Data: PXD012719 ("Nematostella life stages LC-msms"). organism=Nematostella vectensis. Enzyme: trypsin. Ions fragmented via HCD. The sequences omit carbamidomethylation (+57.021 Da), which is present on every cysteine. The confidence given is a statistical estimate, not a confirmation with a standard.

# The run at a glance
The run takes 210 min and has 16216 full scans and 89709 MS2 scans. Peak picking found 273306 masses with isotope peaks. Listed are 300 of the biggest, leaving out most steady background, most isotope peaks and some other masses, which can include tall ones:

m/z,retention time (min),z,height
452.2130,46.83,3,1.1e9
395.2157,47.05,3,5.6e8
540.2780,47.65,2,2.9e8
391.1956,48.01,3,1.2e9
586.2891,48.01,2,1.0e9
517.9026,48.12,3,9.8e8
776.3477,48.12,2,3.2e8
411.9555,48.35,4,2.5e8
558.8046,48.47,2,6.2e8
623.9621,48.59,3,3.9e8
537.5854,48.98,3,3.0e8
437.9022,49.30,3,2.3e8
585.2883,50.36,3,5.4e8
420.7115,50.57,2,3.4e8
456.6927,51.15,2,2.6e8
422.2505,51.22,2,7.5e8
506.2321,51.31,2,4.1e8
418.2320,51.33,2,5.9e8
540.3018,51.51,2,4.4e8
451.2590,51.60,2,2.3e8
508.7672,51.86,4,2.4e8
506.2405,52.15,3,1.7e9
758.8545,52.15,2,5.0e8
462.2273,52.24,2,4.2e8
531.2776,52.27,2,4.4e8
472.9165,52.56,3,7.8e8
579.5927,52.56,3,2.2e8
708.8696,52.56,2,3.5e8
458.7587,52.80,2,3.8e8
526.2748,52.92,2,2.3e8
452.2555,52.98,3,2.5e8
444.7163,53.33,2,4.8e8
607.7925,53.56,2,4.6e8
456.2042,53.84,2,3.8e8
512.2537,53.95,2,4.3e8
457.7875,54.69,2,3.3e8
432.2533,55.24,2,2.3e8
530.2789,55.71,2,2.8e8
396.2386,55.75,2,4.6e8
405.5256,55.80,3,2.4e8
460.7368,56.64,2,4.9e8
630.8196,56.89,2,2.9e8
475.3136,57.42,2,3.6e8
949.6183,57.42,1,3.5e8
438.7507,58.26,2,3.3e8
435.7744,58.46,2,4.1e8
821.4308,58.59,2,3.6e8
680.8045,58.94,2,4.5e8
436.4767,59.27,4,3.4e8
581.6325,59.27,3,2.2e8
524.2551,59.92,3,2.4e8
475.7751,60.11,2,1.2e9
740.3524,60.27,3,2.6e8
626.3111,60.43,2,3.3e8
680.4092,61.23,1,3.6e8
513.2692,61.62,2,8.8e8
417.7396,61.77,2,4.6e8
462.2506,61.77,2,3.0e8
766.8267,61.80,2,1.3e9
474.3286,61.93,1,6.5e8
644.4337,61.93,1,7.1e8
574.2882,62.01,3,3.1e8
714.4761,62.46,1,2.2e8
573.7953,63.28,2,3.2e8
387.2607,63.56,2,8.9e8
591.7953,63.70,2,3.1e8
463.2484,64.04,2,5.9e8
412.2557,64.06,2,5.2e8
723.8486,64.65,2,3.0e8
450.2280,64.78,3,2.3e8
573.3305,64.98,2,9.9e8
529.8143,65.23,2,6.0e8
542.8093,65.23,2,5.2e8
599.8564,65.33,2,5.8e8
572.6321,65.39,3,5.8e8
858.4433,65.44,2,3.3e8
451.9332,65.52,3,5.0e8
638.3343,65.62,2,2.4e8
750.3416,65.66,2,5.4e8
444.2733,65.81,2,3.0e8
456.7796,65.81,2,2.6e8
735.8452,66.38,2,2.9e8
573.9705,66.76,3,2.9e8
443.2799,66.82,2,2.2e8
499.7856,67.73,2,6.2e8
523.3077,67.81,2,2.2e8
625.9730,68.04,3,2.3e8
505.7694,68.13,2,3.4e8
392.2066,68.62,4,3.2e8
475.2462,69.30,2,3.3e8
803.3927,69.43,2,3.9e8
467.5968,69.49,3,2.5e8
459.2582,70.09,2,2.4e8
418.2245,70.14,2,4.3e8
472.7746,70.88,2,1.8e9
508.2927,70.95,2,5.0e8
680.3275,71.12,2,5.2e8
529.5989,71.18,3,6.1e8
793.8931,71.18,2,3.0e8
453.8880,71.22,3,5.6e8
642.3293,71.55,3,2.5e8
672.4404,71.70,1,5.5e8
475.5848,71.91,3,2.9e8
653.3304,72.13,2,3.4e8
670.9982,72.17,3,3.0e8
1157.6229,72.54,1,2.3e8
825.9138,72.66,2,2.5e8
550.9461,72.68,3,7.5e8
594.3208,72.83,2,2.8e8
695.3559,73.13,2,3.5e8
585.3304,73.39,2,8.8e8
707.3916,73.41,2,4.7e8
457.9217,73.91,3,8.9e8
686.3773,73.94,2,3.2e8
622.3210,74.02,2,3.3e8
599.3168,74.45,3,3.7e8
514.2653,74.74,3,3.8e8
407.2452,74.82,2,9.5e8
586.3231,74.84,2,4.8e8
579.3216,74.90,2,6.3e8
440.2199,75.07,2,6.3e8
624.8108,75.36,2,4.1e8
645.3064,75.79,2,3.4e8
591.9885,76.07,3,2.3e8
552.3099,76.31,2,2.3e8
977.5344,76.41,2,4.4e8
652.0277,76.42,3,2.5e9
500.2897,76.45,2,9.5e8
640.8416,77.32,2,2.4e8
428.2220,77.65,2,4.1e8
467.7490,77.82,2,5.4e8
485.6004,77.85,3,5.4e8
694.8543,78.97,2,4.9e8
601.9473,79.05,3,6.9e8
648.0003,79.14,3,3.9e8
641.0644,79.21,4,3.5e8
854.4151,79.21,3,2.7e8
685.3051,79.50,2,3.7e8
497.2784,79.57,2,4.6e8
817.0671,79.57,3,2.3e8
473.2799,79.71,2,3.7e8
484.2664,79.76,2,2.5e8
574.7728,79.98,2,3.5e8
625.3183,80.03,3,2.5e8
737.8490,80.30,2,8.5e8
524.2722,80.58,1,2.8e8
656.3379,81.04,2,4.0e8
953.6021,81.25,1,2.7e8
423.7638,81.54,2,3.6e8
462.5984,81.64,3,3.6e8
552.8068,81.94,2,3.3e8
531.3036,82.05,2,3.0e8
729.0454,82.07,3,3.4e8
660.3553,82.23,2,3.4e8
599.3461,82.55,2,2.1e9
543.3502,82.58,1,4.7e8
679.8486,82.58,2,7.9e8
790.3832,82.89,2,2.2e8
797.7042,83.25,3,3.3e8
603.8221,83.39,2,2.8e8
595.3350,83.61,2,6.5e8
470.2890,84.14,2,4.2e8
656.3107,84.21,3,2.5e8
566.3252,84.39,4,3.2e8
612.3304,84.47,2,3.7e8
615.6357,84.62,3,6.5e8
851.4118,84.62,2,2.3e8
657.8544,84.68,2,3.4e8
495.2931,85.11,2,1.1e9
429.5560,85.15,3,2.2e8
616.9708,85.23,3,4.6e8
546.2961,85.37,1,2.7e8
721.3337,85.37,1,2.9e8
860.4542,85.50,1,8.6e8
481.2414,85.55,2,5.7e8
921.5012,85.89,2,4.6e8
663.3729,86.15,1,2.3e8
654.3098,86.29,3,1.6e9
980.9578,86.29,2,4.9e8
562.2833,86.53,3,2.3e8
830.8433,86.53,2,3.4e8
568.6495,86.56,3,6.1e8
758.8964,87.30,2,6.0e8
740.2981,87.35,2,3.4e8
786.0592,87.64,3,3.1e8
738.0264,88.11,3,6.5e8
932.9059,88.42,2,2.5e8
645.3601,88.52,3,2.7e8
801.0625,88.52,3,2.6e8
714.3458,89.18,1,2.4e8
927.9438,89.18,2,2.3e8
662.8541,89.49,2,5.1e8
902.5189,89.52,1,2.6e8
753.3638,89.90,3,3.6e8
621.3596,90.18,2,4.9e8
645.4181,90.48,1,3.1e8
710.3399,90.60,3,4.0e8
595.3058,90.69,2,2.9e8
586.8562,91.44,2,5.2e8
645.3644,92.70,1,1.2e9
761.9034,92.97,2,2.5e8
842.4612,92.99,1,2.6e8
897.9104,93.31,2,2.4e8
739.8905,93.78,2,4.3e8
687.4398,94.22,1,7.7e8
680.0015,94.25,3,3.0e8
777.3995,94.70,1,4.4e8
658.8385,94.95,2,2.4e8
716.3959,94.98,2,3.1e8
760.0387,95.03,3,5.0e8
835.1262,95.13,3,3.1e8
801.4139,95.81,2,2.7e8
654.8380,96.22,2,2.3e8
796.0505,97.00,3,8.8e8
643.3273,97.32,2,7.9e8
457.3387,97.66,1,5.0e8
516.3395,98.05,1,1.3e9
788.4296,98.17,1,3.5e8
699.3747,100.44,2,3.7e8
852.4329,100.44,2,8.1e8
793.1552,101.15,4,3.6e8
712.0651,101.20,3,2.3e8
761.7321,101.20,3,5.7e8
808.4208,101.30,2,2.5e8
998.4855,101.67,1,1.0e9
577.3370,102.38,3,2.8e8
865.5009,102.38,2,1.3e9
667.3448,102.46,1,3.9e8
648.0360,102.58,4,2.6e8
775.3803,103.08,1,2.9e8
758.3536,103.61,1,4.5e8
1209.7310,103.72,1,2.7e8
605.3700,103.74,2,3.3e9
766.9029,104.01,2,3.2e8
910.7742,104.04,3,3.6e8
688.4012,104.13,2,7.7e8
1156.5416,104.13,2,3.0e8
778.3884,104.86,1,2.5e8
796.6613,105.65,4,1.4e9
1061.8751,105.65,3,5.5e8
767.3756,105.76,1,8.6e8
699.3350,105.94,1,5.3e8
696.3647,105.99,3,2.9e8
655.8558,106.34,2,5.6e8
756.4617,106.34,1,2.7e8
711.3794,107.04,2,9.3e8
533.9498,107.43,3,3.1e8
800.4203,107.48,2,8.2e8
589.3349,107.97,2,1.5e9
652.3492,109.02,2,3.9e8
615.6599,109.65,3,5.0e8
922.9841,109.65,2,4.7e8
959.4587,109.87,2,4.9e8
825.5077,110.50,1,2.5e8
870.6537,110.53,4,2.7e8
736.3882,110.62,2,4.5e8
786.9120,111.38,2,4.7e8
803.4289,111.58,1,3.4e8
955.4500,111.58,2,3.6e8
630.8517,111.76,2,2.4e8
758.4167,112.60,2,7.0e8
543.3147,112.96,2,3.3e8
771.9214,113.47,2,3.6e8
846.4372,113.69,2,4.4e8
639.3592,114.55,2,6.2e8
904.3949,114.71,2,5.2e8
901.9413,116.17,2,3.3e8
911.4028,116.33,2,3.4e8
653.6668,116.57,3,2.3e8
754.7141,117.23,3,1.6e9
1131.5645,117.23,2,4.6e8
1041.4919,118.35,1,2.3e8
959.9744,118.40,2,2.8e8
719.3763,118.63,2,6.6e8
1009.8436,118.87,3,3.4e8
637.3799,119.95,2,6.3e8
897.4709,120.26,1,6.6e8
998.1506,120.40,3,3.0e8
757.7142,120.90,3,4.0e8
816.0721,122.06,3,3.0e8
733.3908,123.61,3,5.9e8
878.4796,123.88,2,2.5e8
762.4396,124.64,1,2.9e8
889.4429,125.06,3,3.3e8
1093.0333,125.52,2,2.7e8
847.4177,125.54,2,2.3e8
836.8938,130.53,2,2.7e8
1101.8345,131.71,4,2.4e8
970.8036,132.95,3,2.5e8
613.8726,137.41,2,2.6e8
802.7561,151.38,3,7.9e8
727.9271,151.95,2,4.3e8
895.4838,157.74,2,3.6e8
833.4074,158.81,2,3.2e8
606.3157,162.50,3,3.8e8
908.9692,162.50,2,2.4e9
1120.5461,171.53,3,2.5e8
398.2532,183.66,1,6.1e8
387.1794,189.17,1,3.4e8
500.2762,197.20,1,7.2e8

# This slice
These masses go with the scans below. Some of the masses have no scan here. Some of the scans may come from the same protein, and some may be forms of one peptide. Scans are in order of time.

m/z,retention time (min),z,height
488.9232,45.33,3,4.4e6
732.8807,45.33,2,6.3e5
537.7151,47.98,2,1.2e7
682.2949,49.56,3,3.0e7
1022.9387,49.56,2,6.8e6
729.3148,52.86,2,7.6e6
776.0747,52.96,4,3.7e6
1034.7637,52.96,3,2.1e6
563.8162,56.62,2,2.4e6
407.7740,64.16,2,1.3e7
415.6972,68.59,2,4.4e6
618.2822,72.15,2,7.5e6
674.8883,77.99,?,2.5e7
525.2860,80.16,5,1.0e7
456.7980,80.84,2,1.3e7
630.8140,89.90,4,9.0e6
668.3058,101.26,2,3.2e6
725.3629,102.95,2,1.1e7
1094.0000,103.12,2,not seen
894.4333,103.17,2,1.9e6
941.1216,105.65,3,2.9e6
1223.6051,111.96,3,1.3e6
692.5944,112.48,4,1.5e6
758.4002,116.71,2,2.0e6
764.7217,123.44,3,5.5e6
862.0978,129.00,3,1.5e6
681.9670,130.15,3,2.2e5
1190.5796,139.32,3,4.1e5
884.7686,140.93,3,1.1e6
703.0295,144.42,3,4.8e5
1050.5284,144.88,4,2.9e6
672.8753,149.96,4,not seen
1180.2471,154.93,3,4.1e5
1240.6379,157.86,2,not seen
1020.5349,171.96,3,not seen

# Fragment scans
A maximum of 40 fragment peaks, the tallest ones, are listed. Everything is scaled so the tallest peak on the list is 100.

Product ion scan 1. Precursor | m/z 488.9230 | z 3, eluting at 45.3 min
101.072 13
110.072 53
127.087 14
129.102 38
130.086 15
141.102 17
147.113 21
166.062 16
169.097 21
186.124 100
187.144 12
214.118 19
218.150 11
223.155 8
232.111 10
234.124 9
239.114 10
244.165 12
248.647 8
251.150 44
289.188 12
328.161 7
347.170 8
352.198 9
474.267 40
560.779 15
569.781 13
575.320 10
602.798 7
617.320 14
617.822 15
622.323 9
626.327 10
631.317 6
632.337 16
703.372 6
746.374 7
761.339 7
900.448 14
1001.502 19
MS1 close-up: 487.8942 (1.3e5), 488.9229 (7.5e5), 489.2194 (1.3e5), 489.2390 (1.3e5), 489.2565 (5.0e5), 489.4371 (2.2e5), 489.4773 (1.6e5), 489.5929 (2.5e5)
Interpreted peaks: {"y1 +K": 147.113, "y2 +A": 218.150, "y3 +A": 289.188, "y5 +GQ": 474.267, "y6 +T": 575.320, "y7 +G": 632.337, "y8 +N": 746.374, "y10 +GP": 900.448, "y11 +T": 1001.502, "y12^2+ +H": 569.781, "y13^2+ +I": 626.327, "b2 +NV": 214.118, "b6": 622.323, "y1-H2O": 129.102, "y1-NH3": 130.086, "y12-H2O^2+": 560.779, "y13-H2O^2+": 617.320, "y13-NH3^2+": 617.822, "a2": 186.124, "int. IH-CO": 223.155, "int. HT": 239.114, "int. IH": 251.150, "int. GQAA": 328.161, "int. IHT": 352.198, "immonium Q": 101.072, "immonium H": 110.072}
Assignment: NVIHTGPNGTGQAAK
Conf.: secure
Runners-up: none in contention

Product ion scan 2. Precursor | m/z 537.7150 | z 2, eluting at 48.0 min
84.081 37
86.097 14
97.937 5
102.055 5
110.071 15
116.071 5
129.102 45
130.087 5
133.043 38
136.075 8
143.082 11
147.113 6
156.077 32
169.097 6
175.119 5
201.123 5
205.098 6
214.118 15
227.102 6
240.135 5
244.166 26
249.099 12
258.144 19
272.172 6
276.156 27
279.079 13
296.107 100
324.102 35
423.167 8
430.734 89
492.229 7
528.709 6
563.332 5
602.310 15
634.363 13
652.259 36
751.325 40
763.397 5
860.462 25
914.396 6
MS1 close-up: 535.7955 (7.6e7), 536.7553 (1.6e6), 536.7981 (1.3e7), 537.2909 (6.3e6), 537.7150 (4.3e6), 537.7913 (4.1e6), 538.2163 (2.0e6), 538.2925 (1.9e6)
Interpreted peaks: {"y1 +K": 147.113, "y2 +E": 276.156, "y4 +TD": 492.229, "y5 +C": 652.259, "y6 +V": 751.325, "y7 +Y": 914.396, "b2 +CY": 324.102, "b3 +V": 423.167, "y1-H2O": 129.102, "y1-NH3": 130.087, "y2-H2O": 258.144, "a1": 133.043, "a2": 296.107, "parent-H2O^2+": 528.709, "immonium K-NH3": 84.081, "immonium E": 102.055, "immonium Y": 136.075}
Assignment: CYVCTDEK
Conf.: secure
Runners-up: none in contention

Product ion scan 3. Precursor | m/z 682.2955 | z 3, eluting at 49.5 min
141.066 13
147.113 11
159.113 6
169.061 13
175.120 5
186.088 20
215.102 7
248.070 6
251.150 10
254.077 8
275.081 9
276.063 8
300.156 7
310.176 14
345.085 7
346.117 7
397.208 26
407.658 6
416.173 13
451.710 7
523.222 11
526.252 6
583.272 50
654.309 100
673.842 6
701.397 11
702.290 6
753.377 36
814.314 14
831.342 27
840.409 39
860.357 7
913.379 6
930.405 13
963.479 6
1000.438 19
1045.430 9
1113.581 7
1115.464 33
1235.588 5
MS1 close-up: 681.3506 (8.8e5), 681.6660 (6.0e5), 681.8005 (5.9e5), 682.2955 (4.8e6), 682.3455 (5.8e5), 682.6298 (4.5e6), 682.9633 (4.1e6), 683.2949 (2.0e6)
Interpreted peaks: {"y1 +K": 147.113, "y2 +Y": 310.176, "y3 +S": 397.208, "y4 +E": 526.252, "y5 +G": 583.272, "y6 +A": 654.309, "y7 +V": 753.377, "y8 +S": 840.409, "y9 +C": 1000.438, "y10 +D": 1115.464, "b2 +AN": 186.088, "b3 +C": 346.117, "b7": 831.342, "b7^2+": 416.173, "b8 +V": 930.405, "b9 +D": 1045.430, "b9^2+": 523.222, "b2-NH3": 169.061, "b7-NH3": 814.314, "b7-NH3^2+": 407.658, "b8-NH3": 913.379, "int. VD": 215.102, "int. CS": 248.070, "int. NC": 275.081, "int. DC": 276.063}
Assignment: ANCNKNEVDCSVAGESYK
Conf.: secure
Runners-up: none in contention

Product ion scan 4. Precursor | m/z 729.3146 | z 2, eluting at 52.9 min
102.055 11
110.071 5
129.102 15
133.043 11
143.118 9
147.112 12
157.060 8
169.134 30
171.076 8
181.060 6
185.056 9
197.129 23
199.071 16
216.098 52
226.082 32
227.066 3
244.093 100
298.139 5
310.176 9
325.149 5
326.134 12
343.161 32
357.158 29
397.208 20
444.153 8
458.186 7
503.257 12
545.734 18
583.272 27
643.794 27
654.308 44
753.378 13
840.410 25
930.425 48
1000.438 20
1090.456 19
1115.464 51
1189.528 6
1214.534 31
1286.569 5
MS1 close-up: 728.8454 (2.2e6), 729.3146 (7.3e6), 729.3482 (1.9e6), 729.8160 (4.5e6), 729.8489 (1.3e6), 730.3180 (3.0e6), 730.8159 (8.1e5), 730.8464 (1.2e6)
Against scan 3, the neutral mass is about 587.25 Da lighter. Shared peaks include scan 3's y2, y3, y5, y6, y7, y8, y9 and y10. Moved by the same mass: that scan's b7 to 244.093 (b2 here), b8 to 343.161 (b3 here), b9 to 458.186 (b4 here).
Interpreted peaks: {"y1 +K": 147.112, "y2 +Y": 310.176, "y3 +S": 397.208, "y5 +GE": 583.272, "y6 +A": 654.308, "y7 +V": 753.378, "y8 +S": 840.410, "y9 +C": 1000.438, "y10 +D": 1115.464, "y11 +V": 1214.534, "b2 +NE": 244.093, "b3 +V": 343.161, "b4 +D": 458.186, "y1-H2O": 129.102, "b2-H2O": 226.082, "b2-NH3": 227.066, "b3-H2O": 325.149, "b3-NH3": 326.134, "a2": 216.098, "immonium E": 102.055, "immonium C(cam)": 133.043}
Assignment: NEVDCSVAGESYK
Conf.: secure
Runners-up: none in contention

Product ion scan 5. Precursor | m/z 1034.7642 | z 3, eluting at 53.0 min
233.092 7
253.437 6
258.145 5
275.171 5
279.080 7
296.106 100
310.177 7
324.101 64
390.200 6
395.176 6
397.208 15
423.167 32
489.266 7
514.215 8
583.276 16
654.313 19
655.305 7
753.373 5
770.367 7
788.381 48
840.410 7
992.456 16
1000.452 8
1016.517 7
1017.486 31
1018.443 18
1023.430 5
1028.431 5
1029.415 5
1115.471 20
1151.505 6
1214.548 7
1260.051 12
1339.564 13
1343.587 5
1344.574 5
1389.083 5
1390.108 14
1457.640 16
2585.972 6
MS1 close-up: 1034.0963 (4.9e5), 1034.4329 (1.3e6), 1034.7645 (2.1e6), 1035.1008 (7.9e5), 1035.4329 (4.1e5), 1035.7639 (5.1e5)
Interpreted peaks: {"y2 +YK": 310.177, "y3 +S": 397.208, "y5 +GE": 583.276, "y6 +A": 654.313, "y7 +V": 753.373, "y8 +S": 840.410, "y9 +C": 1000.452, "y10 +D": 1115.471, "y11 +V": 1214.548, "y12 +E": 1343.587, "y13 +N": 1457.640, "y20^2+": 1151.505, "y23^2+ +CTD": 1339.564, "y24^2+ +V": 1389.083, "b2 +CY": 324.101, "b3 +V": 423.167, "a2": 296.106, "a3": 395.176, "parent-NH3^3+": 1028.431, "int. EK": 258.145}
Assignment: CYVCTDEKANCNKNEVDCSVAGESYK selected as M+2
Conf.: secure
Runners-up: none in contention

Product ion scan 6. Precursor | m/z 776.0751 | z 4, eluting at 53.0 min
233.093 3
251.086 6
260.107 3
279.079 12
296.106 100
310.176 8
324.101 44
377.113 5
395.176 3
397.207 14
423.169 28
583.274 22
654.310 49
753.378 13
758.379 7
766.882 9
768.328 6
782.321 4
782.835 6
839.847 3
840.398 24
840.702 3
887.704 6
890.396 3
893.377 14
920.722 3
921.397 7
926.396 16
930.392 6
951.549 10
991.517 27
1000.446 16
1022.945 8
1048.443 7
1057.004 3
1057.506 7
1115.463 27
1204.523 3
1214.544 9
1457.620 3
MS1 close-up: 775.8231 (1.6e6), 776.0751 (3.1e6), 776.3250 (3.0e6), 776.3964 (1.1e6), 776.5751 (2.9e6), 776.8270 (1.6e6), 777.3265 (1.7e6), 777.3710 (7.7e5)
Interpreted peaks: {"y2 +YK": 310.176, "y3 +S": 397.207, "y5 +GE": 583.274, "y6 +A": 654.310, "y7 +V": 753.378, "y8 +S": 840.398, "y9 +C": 1000.446, "y10 +D": 1115.463, "y11 +V": 1214.544, "y13 +NE": 1457.620, "y16^2+ +CNK": 930.392, "y18^2+ +AN": 1022.945, "y23^3+": 893.377, "y24^3+ +V": 926.396, "b2 +CY": 324.101, "b3 +V": 423.169, "y16-H2O^2+": 921.397, "a2": 296.106, "a3": 395.176, "int. VC": 260.107, "int. CTD": 377.113}
Assignment: CYVCTDEKANCNKNEVDCSVAGESYK selected as M+1
Conf.: secure
Runners-up: none in contention

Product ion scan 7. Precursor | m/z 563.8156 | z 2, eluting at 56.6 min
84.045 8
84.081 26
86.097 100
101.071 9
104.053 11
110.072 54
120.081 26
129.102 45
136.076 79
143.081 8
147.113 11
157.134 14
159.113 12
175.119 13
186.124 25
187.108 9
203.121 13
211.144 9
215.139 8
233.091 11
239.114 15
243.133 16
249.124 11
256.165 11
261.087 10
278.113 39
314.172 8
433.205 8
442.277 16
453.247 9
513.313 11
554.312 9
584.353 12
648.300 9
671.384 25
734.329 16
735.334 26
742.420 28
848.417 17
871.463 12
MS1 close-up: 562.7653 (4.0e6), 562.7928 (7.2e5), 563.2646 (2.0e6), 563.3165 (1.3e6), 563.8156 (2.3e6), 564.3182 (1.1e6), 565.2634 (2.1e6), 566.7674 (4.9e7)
Interpreted peaks: {"y1 +R": 175.119, "y4 +PIG": 442.277, "y5 +A": 513.313, "y6 +A": 584.353, "y7 +S": 671.384, "y8 +A": 742.420, "y9 +E": 871.463, "b2 +AA": 143.081, "b3 +L": 256.165, "int. ALE": 314.172, "immonium E-H2O": 84.045, "immonium L/I": 86.097}
Assignment: AALEASAAPIGR
Conf.: secure
Runners-up: none in contention

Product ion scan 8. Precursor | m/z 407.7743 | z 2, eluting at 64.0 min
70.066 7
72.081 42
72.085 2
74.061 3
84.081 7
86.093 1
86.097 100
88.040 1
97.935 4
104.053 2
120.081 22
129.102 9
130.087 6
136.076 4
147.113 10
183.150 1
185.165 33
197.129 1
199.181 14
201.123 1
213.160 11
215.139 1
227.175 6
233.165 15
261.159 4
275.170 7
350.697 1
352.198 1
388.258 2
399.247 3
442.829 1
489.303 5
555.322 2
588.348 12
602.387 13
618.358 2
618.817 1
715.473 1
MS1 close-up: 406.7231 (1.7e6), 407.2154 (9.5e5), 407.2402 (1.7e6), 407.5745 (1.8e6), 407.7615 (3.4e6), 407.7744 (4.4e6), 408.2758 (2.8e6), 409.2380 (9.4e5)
Interpreted peaks: {"y1 +K": 147.113, "y3 +GA": 275.170, "y4 +L": 388.258, "y5 +T": 489.303, "y6 +I": 602.387, "y7 +I": 715.473, "b2 +VI": 213.160, "y1-H2O": 129.102, "y1-NH3": 130.087, "y2-NH3": 201.123, "a2": 185.165, "int. IT-H2O": 197.129, "int. II-CO": 199.181, "int. IT": 215.139, "int. II": 227.175, "immonium V": 72.081, "immonium T": 74.061, "immonium K-NH3": 84.081, "immonium L/I": 86.097}
Assignment: VIITLGAK
Conf.: secure
Runners-up: none in contention

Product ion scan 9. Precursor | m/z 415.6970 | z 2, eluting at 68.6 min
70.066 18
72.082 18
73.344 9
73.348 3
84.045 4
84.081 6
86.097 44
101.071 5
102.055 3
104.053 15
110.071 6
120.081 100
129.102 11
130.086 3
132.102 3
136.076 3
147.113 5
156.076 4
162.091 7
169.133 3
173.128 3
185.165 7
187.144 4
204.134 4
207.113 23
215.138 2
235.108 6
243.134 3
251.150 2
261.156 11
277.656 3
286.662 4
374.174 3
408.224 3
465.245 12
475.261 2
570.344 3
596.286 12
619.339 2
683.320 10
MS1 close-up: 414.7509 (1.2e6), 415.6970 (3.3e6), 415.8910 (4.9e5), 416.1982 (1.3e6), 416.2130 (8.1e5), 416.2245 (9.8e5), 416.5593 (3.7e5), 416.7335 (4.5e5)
Interpreted peaks: {"y1 +K": 147.113, "y2 +G": 204.134, "y3 +G": 261.156, "y4 +F": 408.224, "y5 +G": 465.245, "y6 +M": 596.286, "y7 +S": 683.320, "b2 +FS": 235.108, "y1-H2O": 129.102, "y1-NH3": 130.086, "a2": 207.113, "immonium K-NH3": 84.081, "immonium M": 104.053, "immonium F": 120.081}
Assignment: FSMGFGGK
Conf.: secure
Runners-up: none in contention

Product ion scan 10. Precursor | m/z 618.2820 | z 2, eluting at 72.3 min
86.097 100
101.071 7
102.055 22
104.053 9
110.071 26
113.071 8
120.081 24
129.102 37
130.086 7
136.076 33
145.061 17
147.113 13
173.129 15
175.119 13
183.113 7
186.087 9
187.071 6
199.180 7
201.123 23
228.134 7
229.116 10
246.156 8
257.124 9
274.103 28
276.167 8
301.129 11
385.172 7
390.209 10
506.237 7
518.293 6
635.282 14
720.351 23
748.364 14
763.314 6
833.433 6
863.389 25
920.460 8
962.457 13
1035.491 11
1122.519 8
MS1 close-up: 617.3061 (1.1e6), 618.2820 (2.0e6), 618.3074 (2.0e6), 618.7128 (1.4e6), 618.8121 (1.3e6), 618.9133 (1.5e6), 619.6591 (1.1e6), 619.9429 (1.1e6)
Interpreted peaks: {"y1 +R": 175.119, "y2 +A": 246.156, "y4 +EM": 506.237, "y5 +E": 635.282, "y6 +L": 748.364, "y7 +D": 863.389, "y8 +V": 962.457, "b2 +SG": 145.061, "b3 +E": 274.103, "immonium L/I": 86.097, "immonium E": 102.055, "immonium M": 104.053}
Assignment: SGEVDLEEMAR
Conf.: secure
Runners-up: none in contention
Likely interfering peptide: LSDSLSDLETR, charge 2, m/z 618.31; its peaks: b2 201.123, y2 276.167, y4 518.293, y6 720.351, y7 833.433, y9 1035.491, y10 1122.519

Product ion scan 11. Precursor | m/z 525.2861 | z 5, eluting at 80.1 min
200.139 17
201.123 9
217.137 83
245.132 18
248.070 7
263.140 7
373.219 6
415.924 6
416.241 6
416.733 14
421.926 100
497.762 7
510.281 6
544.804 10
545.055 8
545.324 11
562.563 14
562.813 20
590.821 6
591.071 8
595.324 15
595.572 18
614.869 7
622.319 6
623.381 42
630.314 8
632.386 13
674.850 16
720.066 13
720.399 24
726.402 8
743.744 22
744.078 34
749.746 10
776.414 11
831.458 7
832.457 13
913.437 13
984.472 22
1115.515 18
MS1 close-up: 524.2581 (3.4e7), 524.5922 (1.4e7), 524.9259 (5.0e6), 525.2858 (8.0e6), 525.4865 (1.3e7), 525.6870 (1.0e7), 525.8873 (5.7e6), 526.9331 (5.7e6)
Interpreted peaks: no assignments
Assignment: not identified

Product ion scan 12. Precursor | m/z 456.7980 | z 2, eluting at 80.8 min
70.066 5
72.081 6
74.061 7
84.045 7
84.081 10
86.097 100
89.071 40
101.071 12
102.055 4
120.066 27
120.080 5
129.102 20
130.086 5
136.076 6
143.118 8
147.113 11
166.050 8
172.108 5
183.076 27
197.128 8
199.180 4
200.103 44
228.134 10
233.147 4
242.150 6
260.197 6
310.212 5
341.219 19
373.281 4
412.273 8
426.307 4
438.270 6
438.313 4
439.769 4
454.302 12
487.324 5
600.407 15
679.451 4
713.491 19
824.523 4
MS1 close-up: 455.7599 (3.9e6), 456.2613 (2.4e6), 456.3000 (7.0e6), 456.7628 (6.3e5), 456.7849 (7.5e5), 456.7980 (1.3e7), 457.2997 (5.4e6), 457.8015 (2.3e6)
Interpreted peaks: {"y1 +K": 147.113, "y2 +I": 260.197, "y3 +I": 373.281, "y4 +N": 487.324, "y5 +L": 600.407, "y6 +L": 713.491, "b2 +QA": 200.103, "y1-H2O": 129.102, "y1-NH3": 130.086, "b2-NH3": 183.076, "a1": 101.071, "a2": 172.108, "int. LN": 228.134, "int. LLN": 341.219, "int. LLNI": 454.302, "immonium Q-NH3": 84.045, "immonium K-NH3": 84.081, "immonium L/I": 86.097}
Assignment: QALLNIIK
Conf.: probable
Runners-up: none in contention

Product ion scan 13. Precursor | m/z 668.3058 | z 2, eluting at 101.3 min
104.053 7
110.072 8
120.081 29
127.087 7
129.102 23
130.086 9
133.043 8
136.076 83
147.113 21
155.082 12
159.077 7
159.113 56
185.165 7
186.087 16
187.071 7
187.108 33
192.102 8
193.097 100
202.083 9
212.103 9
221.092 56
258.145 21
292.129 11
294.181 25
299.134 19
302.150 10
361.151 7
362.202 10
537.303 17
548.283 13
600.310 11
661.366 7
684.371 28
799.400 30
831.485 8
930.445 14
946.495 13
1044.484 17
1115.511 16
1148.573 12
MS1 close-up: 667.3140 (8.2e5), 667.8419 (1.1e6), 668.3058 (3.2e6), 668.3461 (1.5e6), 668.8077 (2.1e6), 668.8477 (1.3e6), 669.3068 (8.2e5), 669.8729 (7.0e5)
Interpreted peaks: {"y1 +K": 147.113, "y2 +F": 294.181, "y5 +GSV": 537.303, "y6 +F": 684.371, "y7 +D": 799.400, "y8 +M": 930.445, "y9 +N": 1044.484, "y10 +A": 1115.511, "b2 +GY": 221.092, "b3 +A": 292.129, "y1-H2O": 129.102, "y1-NH3": 130.086, "a2": 193.097, "int. SV-CO": 159.113, "int. AN": 186.087, "int. SV": 187.108, "immonium M": 104.053, "immonium F": 120.081, "immonium Y": 136.076}
Assignment: GYANMDFGSVFK
Conf.: secure
Runners-up: none in contention

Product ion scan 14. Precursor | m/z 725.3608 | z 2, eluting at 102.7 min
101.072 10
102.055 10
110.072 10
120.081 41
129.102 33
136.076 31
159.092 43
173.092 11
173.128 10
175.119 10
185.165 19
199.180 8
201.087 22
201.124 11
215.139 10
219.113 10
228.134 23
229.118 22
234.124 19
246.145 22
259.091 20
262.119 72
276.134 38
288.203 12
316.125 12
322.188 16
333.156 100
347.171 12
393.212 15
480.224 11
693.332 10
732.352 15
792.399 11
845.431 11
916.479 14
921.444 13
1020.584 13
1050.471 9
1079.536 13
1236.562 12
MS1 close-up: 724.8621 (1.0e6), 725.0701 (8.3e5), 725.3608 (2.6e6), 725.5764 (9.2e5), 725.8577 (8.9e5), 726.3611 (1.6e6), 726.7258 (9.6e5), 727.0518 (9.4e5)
Interpreted peaks: {"y1 +R": 175.119, "y2 +F": 322.188, "y5 +QQD": 693.332, "y5^2+": 347.171, "y6 +V": 792.399, "y7 +E": 921.444, "y9 +WE": 1236.562, "a2": 185.165, "immonium Q": 101.072, "immonium E": 102.055, "immonium F": 120.081, "immonium W": 159.092}
Assignment: LVWEEVQQDFR selected as M+1
Conf.: probable
Runners-up: none in contention

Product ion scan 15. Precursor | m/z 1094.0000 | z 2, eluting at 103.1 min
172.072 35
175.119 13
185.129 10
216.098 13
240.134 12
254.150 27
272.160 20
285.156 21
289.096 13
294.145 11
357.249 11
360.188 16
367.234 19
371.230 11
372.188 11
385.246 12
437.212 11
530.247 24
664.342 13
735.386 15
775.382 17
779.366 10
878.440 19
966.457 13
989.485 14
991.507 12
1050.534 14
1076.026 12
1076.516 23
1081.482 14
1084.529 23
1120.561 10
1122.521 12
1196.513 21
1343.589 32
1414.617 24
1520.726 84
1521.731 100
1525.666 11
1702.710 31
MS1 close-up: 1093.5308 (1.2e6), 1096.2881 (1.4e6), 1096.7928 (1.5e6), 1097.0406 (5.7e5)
Interpreted peaks: {"y7": 735.386, "y9 +CA": 966.457, "y10 +D": 1081.482, "y11 +D": 1196.513, "y12 +F": 1343.589, "y13 +A": 1414.617, "y15 +CQ": 1702.710, "b2 +LA": 185.129, "b3 +S": 272.160, "b4 +I": 385.246, "y14-NH3": 1525.666, "b3-H2O": 254.150, "b4-H2O": 367.234, "a4": 357.249, "int. ASIV": 371.230}
Assignment: LASIVCQAFDDCASTESALK selected as M+1
Conf.: favoured
Runners-up: LASIVCQ(deam)AFDDCASTESALK, outside chance
The 1 Da shift has two readings: isotope or deamidation.

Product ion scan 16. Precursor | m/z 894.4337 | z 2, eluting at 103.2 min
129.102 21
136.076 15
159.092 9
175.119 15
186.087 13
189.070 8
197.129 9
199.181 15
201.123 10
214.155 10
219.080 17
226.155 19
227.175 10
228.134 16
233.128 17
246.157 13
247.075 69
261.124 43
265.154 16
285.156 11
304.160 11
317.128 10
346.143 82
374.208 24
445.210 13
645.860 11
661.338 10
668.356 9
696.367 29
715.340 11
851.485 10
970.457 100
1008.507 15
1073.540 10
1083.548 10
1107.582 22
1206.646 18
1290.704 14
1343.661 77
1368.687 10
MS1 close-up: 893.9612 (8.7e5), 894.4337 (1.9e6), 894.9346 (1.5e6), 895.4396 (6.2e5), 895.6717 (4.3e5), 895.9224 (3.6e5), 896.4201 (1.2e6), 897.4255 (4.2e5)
Interpreted peaks: {"y1 +R": 175.119, "y2 +A": 246.157, "y6": 715.340, "y9 +PGT": 970.457, "y10 +L": 1083.548, "y12 +PY": 1343.661, "b2 +DM": 247.075, "b3 +V": 346.143, "b4 +V": 445.210, "b10": 1073.540, "a2": 219.080, "int. VP": 197.129, "int. PY-CO": 233.128, "int. PY": 261.124, "int. PYL": 374.208, "immonium Y": 136.076}
Assignment: DMVVPYLPGTPEQDAR
Conf.: secure
Runners-up: none in contention

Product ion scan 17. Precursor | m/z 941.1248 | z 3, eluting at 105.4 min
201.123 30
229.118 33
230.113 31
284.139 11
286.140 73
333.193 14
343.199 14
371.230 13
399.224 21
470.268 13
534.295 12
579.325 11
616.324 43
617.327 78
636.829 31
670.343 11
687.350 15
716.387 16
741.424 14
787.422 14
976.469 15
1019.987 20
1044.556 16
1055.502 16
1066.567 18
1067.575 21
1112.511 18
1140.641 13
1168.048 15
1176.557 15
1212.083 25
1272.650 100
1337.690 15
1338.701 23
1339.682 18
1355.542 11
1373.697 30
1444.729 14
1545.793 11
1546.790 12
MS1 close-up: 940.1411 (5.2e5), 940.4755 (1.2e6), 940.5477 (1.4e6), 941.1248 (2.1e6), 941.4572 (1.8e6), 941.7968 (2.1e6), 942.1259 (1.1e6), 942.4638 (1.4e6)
Interpreted peaks: {"y4": 579.325, "y5 +H": 716.387, "y6 +A": 787.422, "y9 +GSL": 1044.556, "y11 +PM": 1272.650, "y11^2+": 636.829, "y12 +T": 1373.697, "y12^2+": 687.350, "y13 +A": 1444.729, "y14 +T": 1545.793, "y18^2+": 976.469, "y19^2+ +S": 1019.987, "y20^2+ +A": 1055.502, "y22^2+ +QN": 1176.557, "y23^2+ +A": 1212.083, "b2 +DL": 229.118, "b3 +G": 286.140, "b4 +L": 399.224, "y22-NH3^2+": 1168.048, "a2": 201.123, "a4": 371.230, "y14 M+1": 1546.790}
Assignment: DLGLAQNASSSTMTATPMGSLAHQIYR
Conf.: secure
Runners-up: none in contention

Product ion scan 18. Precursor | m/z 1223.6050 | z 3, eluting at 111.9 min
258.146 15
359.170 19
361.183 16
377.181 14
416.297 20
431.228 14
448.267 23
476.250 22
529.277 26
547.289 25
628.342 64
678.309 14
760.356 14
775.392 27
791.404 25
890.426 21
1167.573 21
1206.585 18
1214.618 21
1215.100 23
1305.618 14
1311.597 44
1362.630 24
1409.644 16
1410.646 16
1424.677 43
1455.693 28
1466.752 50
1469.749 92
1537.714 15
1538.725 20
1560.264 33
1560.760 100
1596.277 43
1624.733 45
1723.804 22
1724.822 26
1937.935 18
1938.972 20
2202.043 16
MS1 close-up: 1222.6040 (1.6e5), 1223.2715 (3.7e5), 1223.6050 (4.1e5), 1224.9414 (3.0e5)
Interpreted peaks: {"y3 +IKR": 416.297, "y6 +EDD": 775.392, "y7 +D": 890.426, "y11": 1409.644, "y13 +GA": 1537.714, "y14 +S": 1624.733, "y15 +V": 1723.804, "y17 +TI": 1937.935, "y24^2+": 1305.618, "y25^2+ +N": 1362.630, "y27^2+ +SV": 1455.693, "y29^2+ +PI": 1560.760, "y30^2+ +A": 1596.277, "y33^2+ +TGV": 1724.822, "b4": 377.181, "b5 +V": 476.250, "b6 +A": 547.289, "y5-H2O": 628.342, "y13-H2O^2+": 760.356, "b4-H2O": 359.170, "b6-H2O": 529.277, "int. TGV": 258.146, "y11 M+1": 1410.646, "y13 M+1": 1538.725}
Assignment: AFTGVAPISVNN(deam)GGENSITIVSGANEYLDEDDIKR selected as M+2
Conf.: uncertain
Runners-up: AFTGVAPISVN(deam)NGGENSITIVSGANEYLDEDDIKR selected as M+2, outside chance; AFTGVAPISVNNGGEN(deam)SITIVSGANEYLDEDDIKR selected as M+2, outside chance

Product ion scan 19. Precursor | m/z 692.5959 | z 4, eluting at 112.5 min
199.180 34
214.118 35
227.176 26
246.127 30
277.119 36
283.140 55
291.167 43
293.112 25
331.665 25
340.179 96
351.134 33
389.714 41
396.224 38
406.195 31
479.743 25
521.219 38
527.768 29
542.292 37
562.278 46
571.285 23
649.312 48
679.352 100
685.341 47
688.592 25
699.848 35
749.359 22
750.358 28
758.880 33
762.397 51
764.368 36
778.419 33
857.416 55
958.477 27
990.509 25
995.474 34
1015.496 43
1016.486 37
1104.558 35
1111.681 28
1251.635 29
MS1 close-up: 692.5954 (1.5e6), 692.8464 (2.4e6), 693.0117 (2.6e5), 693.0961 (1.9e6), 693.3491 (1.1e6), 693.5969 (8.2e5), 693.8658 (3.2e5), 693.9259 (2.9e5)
Interpreted peaks: {"y3 +GSK": 291.167, "y4 +D": 406.195, "y5 +D": 521.219, "y6 +K": 649.312, "y7 +L": 762.397, "y9 +DL": 990.509, "y10 +N": 1104.558, "y12^2+ +FF": 699.848, "y13^2+ +E": 764.368, "y15^2+ +SV": 857.416, "y17^2+ +FE": 995.474, "b5": 542.292, "b6 +H": 679.352, "b6^2+": 340.179, "b7 +V": 778.419, "b7^2+": 389.714, "b9^2+ +FE": 527.768, "b10^2+ +S": 571.285, "b12^2+ +VE": 685.341, "b13^2+ +F": 758.880, "b4-NH3": 396.224, "b6-NH3^2+": 331.665, "b10-H2O^2+": 562.278, "b13-NH3^2+": 750.358, "int. LL-CO": 199.180, "int. NV": 214.118, "int. LL": 227.176, "int. FE": 277.119}
Assignment: KANVEHVFESVEFFNDLLKDDGSK
Conf.: secure
Runners-up: none in contention

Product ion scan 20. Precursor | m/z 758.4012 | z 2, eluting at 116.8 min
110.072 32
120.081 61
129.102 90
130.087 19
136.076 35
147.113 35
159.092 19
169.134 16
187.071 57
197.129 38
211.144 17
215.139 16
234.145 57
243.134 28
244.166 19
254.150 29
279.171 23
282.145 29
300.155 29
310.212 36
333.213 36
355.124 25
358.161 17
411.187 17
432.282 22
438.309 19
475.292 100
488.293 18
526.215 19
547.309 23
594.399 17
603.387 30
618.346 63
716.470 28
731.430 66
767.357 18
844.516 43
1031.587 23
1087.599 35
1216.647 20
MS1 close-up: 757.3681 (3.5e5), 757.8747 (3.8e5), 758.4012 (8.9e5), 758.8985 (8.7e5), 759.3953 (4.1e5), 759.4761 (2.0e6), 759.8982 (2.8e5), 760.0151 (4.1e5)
Interpreted peaks: {"y1 +K": 147.113, "y2 +S": 234.145, "y3 +V": 333.213, "y4 +V": 432.282, "y5 +D": 547.309, "y6 +A": 618.346, "y7 +L": 731.430, "y8 +L": 844.516, "y10 +DQ": 1087.599, "y11 +E": 1216.647, "b2 +EG": 187.071, "b3 +L": 300.155, "y1-H2O": 129.102, "y1-NH3": 130.087, "b3-H2O": 282.145, "b4-H2O": 411.187, "b5-H2O": 526.215, "b7-H2O": 767.357, "int. LE-CO": 215.139, "int. LE": 243.134, "int. LED": 358.161}
Assignment: EGLEDQLLADVVSK
Conf.: secure
Runners-up: none in contention

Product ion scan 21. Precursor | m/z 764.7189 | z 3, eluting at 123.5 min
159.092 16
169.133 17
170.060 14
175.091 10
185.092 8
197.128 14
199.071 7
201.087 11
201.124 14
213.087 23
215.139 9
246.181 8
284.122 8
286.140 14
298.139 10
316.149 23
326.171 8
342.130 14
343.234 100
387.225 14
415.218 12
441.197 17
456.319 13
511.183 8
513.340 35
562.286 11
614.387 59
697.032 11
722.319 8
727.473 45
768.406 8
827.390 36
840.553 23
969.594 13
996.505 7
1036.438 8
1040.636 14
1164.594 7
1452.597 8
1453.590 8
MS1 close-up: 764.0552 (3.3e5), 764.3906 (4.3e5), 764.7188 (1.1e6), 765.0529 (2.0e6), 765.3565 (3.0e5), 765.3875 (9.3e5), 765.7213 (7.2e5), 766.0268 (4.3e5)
Interpreted peaks: {"y2 +VK": 246.181, "y3 +P": 343.234, "y4 +L": 456.319, "y5 +G": 513.340, "y6 +T": 614.387, "y7 +L": 727.473, "y8 +L": 840.553, "y9 +E": 969.594, "y10 +A": 1040.636, "b2 +LS": 201.124, "b3 +D": 316.149, "b4 +V": 415.218, "b5 +F": 562.286, "b6 +C": 722.319, "b9 +ANE": 1036.438, "b13": 1452.597, "b3-H2O": 298.139, "a4": 387.225, "int. PV-CO": 169.133, "int. PV": 197.128, "int. EA": 201.087, "int. LT": 215.139, "b13 M+1": 1453.590}
Assignment: LSDVFCANESEAELLTGLPVK
Conf.: secure
Runners-up: none in contention

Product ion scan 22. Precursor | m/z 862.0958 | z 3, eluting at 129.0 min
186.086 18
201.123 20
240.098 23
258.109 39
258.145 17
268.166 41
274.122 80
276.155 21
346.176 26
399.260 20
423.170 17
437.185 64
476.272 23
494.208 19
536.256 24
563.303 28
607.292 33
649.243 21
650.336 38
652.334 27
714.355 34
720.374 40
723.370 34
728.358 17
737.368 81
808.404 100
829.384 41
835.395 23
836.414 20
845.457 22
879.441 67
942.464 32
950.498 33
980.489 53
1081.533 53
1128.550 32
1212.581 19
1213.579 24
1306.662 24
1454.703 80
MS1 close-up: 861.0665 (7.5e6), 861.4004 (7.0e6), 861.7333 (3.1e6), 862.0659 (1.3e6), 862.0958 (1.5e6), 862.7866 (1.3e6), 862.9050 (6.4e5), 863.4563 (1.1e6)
Interpreted peaks: {"y5": 714.355, "y6 +D": 829.384, "y7 +L": 942.464, "y8 +W": 1128.550, "y12": 1454.703, "b2 +NA": 186.086}
Assignment: NANVTTVFNPAPASAWLDTQFYR selected as M+1
Conf.: probable
Runners-up: none in contention

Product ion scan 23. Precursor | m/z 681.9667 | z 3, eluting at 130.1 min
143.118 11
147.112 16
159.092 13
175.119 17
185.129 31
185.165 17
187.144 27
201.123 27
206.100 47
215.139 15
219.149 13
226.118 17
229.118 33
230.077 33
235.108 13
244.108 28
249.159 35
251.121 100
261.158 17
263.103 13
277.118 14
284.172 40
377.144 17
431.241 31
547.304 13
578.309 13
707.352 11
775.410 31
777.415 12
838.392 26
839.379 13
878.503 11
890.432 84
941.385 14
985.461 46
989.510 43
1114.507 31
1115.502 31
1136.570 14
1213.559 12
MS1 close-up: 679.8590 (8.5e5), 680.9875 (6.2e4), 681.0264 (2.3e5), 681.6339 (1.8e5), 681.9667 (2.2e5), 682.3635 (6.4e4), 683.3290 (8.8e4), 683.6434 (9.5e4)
Interpreted peaks: {"y1 +K": 147.112, "y2 +H": 284.172, "y3 +F": 431.241, "y4 +F": 578.309, "y5 +E": 707.352, "y6 +M": 838.392, "y7 +F": 985.461, "y8 +E": 1114.507, "y9 +V": 1213.559, "a2": 251.121, "int. FDN": 377.144, "y8 M+1": 1115.502}
Assignment: MFDNFSSVEFMEFFHK selected as M+2
Conf.: secure
Runners-up: none in contention

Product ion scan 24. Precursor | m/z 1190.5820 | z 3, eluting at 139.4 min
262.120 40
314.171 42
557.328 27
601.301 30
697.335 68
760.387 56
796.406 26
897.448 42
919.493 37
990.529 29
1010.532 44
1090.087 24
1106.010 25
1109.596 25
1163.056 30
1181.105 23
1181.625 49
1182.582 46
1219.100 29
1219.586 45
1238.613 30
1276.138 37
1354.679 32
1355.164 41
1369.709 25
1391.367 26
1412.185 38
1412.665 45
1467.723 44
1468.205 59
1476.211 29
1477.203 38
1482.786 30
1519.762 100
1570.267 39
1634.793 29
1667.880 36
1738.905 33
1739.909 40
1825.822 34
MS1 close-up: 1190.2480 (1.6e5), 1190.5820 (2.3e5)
Interpreted peaks: {"y11": 1238.613, "y14 +PAL": 1519.762, "y14^2+": 760.387, "y20^2+": 1106.010, "y22^2+ +LI": 1219.100, "y25^2+ +GTL": 1354.679, "y26^2+ +D": 1412.185, "y27^2+ +Q": 1476.211, "b15": 1634.793, "y27-NH3^2+": 1467.723, "b6-H2O": 601.301}
Assignment: GLFN(deam)SVQDGTLLIDCSTIDPALSKEISEMASEK
Conf.: favoured
Runners-up: GLFNSVQDGTLLIDCSTIDPALSKEISEMASEK selected as M+1, outside chance
The 1 Da shift has two readings: isotope or deamidation.

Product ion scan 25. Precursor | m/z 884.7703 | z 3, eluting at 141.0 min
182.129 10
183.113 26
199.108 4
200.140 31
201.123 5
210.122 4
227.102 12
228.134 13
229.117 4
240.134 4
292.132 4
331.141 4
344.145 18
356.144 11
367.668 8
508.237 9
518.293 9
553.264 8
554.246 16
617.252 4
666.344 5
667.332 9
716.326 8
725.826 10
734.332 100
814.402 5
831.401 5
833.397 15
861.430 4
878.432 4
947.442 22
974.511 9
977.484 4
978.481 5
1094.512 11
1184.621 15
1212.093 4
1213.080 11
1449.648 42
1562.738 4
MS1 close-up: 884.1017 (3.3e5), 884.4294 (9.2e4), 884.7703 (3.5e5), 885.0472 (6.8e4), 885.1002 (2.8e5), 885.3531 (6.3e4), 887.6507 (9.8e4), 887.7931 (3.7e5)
Interpreted peaks: {"y4": 508.237, "y6 +PE": 734.332, "y6^2+": 367.668, "y7 +V": 833.397, "y8 +N": 947.442, "y9 +F": 1094.512, "y12 +PEE": 1449.648, "y13 +L": 1562.738, "y20^2+": 1212.093, "b2 +QV": 228.134, "y6-H2O": 716.326, "b2-H2O": 210.122, "b5-H2O": 553.264, "b5-NH3": 554.246, "b6-H2O": 666.344, "b6-NH3": 667.332, "b7-NH3": 814.402, "b10-NH3": 1184.621, "a2": 200.140, "parent-NH3^3+": 878.432, "int. PE-CO": 199.108, "int. LD-CO": 201.123, "int. PE": 227.102, "int. LD": 229.117, "int. LDD": 344.145, "int. PEE": 356.144, "int. IFEK": 518.293, "int. PEEFN": 617.252}
Assignment: QVLDDIFEKLPEEFNVPEMMAR selected as M+2
Conf.: probable
Runners-up: none in contention

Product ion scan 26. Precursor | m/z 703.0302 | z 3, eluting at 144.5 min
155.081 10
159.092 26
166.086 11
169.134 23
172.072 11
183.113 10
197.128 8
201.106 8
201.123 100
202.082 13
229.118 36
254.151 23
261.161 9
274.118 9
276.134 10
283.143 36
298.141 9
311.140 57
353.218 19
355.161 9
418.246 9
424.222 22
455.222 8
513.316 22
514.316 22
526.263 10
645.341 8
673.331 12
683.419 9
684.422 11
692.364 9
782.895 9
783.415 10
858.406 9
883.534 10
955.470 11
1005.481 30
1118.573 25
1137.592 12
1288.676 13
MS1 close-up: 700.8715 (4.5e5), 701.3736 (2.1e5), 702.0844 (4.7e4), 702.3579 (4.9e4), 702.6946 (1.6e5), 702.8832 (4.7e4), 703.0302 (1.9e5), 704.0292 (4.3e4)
Interpreted peaks: {"y7": 858.406, "y8 +F": 1005.481, "y9 +L": 1118.573, "y11 +GI": 1288.676, "b2 +DL": 229.118, "b3-H2O": 298.141, "b6-NH3": 673.331, "a2": 201.123}
Assignment: DLSNIFQGILFATHECIK selected as M+1
Conf.: probable
Runners-up: none in contention

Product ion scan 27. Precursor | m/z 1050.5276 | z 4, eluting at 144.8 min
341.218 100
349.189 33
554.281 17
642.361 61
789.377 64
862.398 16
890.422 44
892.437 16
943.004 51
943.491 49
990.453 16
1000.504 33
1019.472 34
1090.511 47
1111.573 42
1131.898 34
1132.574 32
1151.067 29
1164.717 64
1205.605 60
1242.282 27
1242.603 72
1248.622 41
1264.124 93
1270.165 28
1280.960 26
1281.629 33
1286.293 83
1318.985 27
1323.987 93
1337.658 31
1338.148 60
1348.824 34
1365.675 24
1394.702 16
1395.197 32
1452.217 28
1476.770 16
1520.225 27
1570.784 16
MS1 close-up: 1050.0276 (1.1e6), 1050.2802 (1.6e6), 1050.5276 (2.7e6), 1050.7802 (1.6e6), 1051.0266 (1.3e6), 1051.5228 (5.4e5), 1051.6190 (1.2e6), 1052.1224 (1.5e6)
Interpreted peaks: {"y3 +AMK": 349.189, "y7": 789.377, "y8 +T": 890.422, "y9 +E": 1019.472, "y10 +A": 1090.511, "y18^2+": 943.004, "y19^2+ +D": 1000.504, "y22^2+ +SVD": 1151.067, "y24^2+ +PE": 1264.124, "y25^2+ +F": 1337.658, "y28^2+ +HDI": 1520.225, "y32^3+": 1131.898, "y36^3+": 1286.293, "y37^3+ +L": 1323.987, "b3 +NLL": 341.218, "y25^2+ M+1": 1338.148}
Assignment: NLLDQGYGVVVHDIFPESVDDLRQLGAGVAETPDEVAMK selected as M+2
Conf.: favoured
Runners-up: none in contention

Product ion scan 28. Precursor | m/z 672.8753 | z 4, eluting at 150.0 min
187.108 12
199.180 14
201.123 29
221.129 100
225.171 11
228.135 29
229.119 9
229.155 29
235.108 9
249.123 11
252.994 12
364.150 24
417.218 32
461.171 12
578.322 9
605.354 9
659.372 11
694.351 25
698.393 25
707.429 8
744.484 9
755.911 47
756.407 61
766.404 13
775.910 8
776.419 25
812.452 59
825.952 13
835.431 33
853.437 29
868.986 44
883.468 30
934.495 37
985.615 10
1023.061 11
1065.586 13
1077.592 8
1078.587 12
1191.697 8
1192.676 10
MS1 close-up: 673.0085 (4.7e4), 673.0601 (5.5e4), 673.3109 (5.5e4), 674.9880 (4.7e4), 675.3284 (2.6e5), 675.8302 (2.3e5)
Interpreted peaks: {"y6": 744.484, "y8 +QI": 985.615, "y10^2+ +SH": 605.354, "y11^2+ +W": 698.393, "y12^2+ +D": 755.911, "y13^2+ +I": 812.452, "y14^2+ +I": 868.986, "b2 +SL": 201.123, "b7": 766.404, "b8 +S": 853.437, "b10 +VI": 1065.586, "y10-H2O": 1191.697, "y10-NH3": 1192.676, "b8-H2O": 835.431, "b9-H2O": 934.495, "int. SV": 187.108, "int. ID": 229.119, "y12^2+ M+1": 756.407}
Assignment: SLVHSIESVIIDWSHQIQTVLKR
Conf.: probable
Runners-up: none in contention

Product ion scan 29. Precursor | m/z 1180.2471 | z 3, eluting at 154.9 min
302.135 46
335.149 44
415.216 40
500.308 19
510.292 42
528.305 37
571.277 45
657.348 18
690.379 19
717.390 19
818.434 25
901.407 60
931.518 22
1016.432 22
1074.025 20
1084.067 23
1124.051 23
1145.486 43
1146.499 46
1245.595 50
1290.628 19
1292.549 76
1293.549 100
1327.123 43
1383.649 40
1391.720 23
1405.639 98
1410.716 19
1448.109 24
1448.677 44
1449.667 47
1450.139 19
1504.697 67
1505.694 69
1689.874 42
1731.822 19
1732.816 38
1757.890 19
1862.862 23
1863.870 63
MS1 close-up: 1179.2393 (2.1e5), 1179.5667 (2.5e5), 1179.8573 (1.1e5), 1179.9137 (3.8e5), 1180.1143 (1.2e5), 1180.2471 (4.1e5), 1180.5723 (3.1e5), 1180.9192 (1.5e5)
Interpreted peaks: {"y2 +CR": 335.149, "y4 +HV": 571.277, "y7 +AMQ": 901.407, "y8 +D": 1016.432, "y9 +E": 1145.486, "y10 +F": 1292.549, "y11 +L": 1405.639, "y12 +V": 1504.697, "y14 +NL": 1731.822, "y15 +M": 1862.862, "y18^2+ +NAV": 1074.025, "y23^2+": 1383.649, "b5": 528.305, "b11": 1290.628, "b5-H2O": 510.292, "a5": 500.308, "int. TEA": 302.135, "int. LTEA": 415.216, "y10 M+1": 1293.549, "y12 M+1": 1505.694, "y14 M+1": 1732.816, "y15 M+1": 1863.870}
Assignment: LLTEALENYNEVNAVMNLVLFEDAMQHVCR selected as M+3
Conf.: uncertain
Runners-up: LLTEALENYNEVNAVMN(deam)LVLFEDAMQHVCR selected as M+2, outside chance; LLTEALENYNEVN(deam)AVMNLVLFEDAMQHVCR selected as M+2, outside chance
The 1 Da shift has two readings: isotope or deamidation.

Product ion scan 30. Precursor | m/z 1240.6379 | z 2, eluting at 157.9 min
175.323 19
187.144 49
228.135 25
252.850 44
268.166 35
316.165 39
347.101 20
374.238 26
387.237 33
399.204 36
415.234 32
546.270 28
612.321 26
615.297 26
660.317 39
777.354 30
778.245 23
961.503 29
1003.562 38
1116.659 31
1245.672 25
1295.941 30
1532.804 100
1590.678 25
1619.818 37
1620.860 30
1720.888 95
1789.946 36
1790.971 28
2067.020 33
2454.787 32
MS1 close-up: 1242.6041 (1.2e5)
Interpreted peaks: {"y4": 374.238, "y9": 961.503, "y14": 1532.804, "y15 +S": 1619.818, "y16 +T": 1720.888, "b3 +FPA": 316.165, "b4 +V": 415.234, "b5 +M": 546.270, "b6 +N": 660.317, "a4": 387.237, "int. GGI": 228.135, "int. PAV": 268.166, "int. PAVM": 399.204}
Assignment: FPAVMNVTSPVDFLSNLSWGGIK selected as M+1
Conf.: probable
Runners-up: none in contention

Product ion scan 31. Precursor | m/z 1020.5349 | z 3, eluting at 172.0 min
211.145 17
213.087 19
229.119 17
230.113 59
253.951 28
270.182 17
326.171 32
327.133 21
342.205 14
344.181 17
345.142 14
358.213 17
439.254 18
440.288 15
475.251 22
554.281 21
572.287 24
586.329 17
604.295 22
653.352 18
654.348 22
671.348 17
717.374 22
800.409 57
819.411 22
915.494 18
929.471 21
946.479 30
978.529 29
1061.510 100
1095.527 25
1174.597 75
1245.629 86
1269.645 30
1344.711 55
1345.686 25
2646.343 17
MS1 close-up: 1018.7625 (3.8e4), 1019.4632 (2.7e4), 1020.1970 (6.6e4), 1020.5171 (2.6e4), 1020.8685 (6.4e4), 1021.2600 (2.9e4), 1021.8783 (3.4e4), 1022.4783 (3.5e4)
Interpreted peaks: {"y4": 475.251, "y5 +E": 604.295, "y6 +L": 717.374, "y8 +TQ": 946.479, "y9 +D": 1061.510, "y10 +I": 1174.597, "y11 +A": 1245.629, "y12 +V": 1344.711, "b3 +ETL": 344.181, "b5 +LD": 572.287, "b6 +V": 671.348, "b7 +E": 800.409, "b2-H2O": 213.087, "b3-H2O": 326.171, "b4-H2O": 439.254, "b5-H2O": 554.281, "b6-H2O": 653.352, "b8-H2O": 929.471, "int. PL": 211.145, "int. LD": 229.119, "int. TQ": 230.113, "int. LLD": 342.205, "int. ESQ": 345.142, "int. FPL": 358.213, "int. PLVESQ": 654.348}
Assignment: ETLLDVEFPLVESQLVAIDTQLEQAEK selected as M+2
Conf.: probable
Runners-up: none in contention

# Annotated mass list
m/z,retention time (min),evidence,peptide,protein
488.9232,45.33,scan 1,NVIHTGPNGTGQAAK,3-hydroxyisobutyrate dehydrogenase (A7RHX8)
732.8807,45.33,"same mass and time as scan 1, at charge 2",NVIHTGPNGTGQAAK,3-hydroxyisobutyrate dehydrogenase (A7RHX8)
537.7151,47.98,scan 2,CYVCTDEK,Uncharacterized protein (A7RPI9)
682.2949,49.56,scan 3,ANCNKNEVDCSVAGESYK,Uncharacterized protein (A7RPI9)
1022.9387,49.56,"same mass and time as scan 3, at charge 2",ANCNKNEVDCSVAGESYK,Uncharacterized protein (A7RPI9)
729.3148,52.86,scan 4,NEVDCSVAGESYK,Uncharacterized protein (A7RPI9)
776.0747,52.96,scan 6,CYVCTDEKANCNKNEVDCSVAGESYK selected as M+1,Uncharacterized protein (A7RPI9)
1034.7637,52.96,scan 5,CYVCTDEKANCNKNEVDCSVAGESYK selected as M+2,Uncharacterized protein (A7RPI9)
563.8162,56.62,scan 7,AALEASAAPIGR,Peptidase M20 domain-containing protein 2 (A7RMG7)
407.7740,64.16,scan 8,VIITLGAK,Ribokinase (A7RP08)
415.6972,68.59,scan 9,FSMGFGGK,Ribokinase (A7RP08)
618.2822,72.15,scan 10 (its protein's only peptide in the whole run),SGEVDLEEMAR,EF-hand domain-containing protein (A7RRJ4) (rests on one peptide)
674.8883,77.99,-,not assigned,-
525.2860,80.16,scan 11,not assigned,-
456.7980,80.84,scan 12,QALLNIIK,AAA+ ATPase domain-containing protein (A7RKK0)
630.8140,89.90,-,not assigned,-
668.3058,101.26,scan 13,GYANMDFGSVFK,3-hydroxyisobutyrate dehydrogenase (A7RHX8)
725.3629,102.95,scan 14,LVWEEVQQDFR selected as M+1,Peptidase M20 domain-containing protein 2 (A7RMG7)
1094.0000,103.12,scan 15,LASIVCQAFDDCASTESALK selected as M+1 (uncertain),AAA+ ATPase domain-containing protein (A7RKK0)
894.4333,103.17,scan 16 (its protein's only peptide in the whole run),DMVVPYLPGTPEQDAR,Lyase N-terminal domain-containing protein (A7SG47) (rests on one peptide)
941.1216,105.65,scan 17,DLGLAQNASSSTMTATPMGSLAHQIYR,3-hydroxyisobutyrate dehydrogenase (A7RHX8)
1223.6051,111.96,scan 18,AFTGVAPISVNN(deam)GGENSITIVSGANEYLDEDDIKR selected as M+2 (uncertain),Ribokinase (A7RP08)
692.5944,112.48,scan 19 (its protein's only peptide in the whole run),KANVEHVFESVEFFNDLLKDDGSK,AMP-dependent synthetase/ligase domain-containing protein (A7TB78) (rests on one peptide)
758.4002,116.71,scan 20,EGLEDQLLADVVSK,AAA+ ATPase domain-containing protein (A7RKK0)
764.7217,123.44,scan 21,LSDVFCANESEAELLTGLPVK,Ribokinase (A7RP08)
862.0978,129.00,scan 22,NANVTTVFNPAPASAWLDTQFYR selected as M+1,Ribokinase (A7RP08)
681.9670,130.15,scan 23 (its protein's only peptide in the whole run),MFDNFSSVEFMEFFHK selected as M+2,EF-hand domain-containing protein (A7RRJ4) (rests on one peptide)
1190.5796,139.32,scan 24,GLFN(deam)SVQDGTLLIDCSTIDPALSKEISEMASEK (uncertain),3-hydroxyisobutyrate dehydrogenase (A7RHX8)
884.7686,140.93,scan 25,QVLDDIFEKLPEEFNVPEMMAR selected as M+2,AAA+ ATPase domain-containing protein (A7RKK0)
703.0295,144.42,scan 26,DLSNIFQGILFATHECIK selected as M+1,AAA+ ATPase domain-containing protein (A7RKK0)
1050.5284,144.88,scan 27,NLLDQGYGVVVHDIFPESVDDLRQLGAGVAETPDEVAMK selected as M+2 (uncertain),"3-hydroxyisobutyrate dehydrogenase (A7RHX8), if the peptide is right"
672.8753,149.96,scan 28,SLVHSIESVIIDWSHQIQTVLKR,AAA+ ATPase domain-containing protein (A7RKK0)
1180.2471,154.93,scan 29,LLTEALENYNEVNAVMNLVLFEDAMQHVCR selected as M+3 (uncertain),AAA+ ATPase domain-containing protein (A7RKK0)
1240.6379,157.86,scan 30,FPAVMNVTSPVDFLSNLSWGGIK selected as M+1,AAA+ ATPase domain-containing protein (A7RKK0)
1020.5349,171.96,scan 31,ETLLDVEFPLVESQLVAIDTQLEQAEK selected as M+2,AAA+ ATPase domain-containing protein (A7RKK0)

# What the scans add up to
- Scans 1, 13, 17 and 24: 4 peptides of 3-hydroxyisobutyrate dehydrogenase (NEMVEDRAFT_v1g178116, A7RHX8). These scans cover residues 111-143, 188-202, 278-304 and 310-321 of its 327 residues. Scan 27 may belong here too.
- Scans 2, 3, 4, 5 and 6: 4 peptides of Uncharacterized protein (NEMVEDRAFT_v1g200173, A7RPI9). These scans cover residues 55-80 of its 151 residues.
- Scans 7 and 14: 2 peptides of Peptidase M20 domain-containing protein 2 (NEMVEDRAFT_v1g239366, A7RMG7). These scans cover residues 113-124 and 383-393 of its 397 residues.
- Scans 8, 9, 18, 21 and 22: 5 peptides of Ribokinase (NEMVEDRAFT_v1g199933, A7RP08). These scans cover residues 39-46, 96-130, 161-204 and 224-231 of its 326 residues.
- Scans 10 and 23: 2 peptides of EF-hand domain-containing protein (NEMVEDRAFT_v1g201060, A7RRJ4). These scans cover residues 9-24 and 221-231 of its 377 residues.
- Scans 12, 15, 20, 25, 26, 28, 29, 30 and 31: 9 peptides of AAA+ ATPase domain-containing protein (NEMVEDRAFT_v1g159788, A7RKK0). These scans cover residues 187-209, 501-520, 730-756, 1074-1081, 2662-2679, 2760-2789, 3560-3573, 3765-3787 and 4208-4229 of its 4471 residues.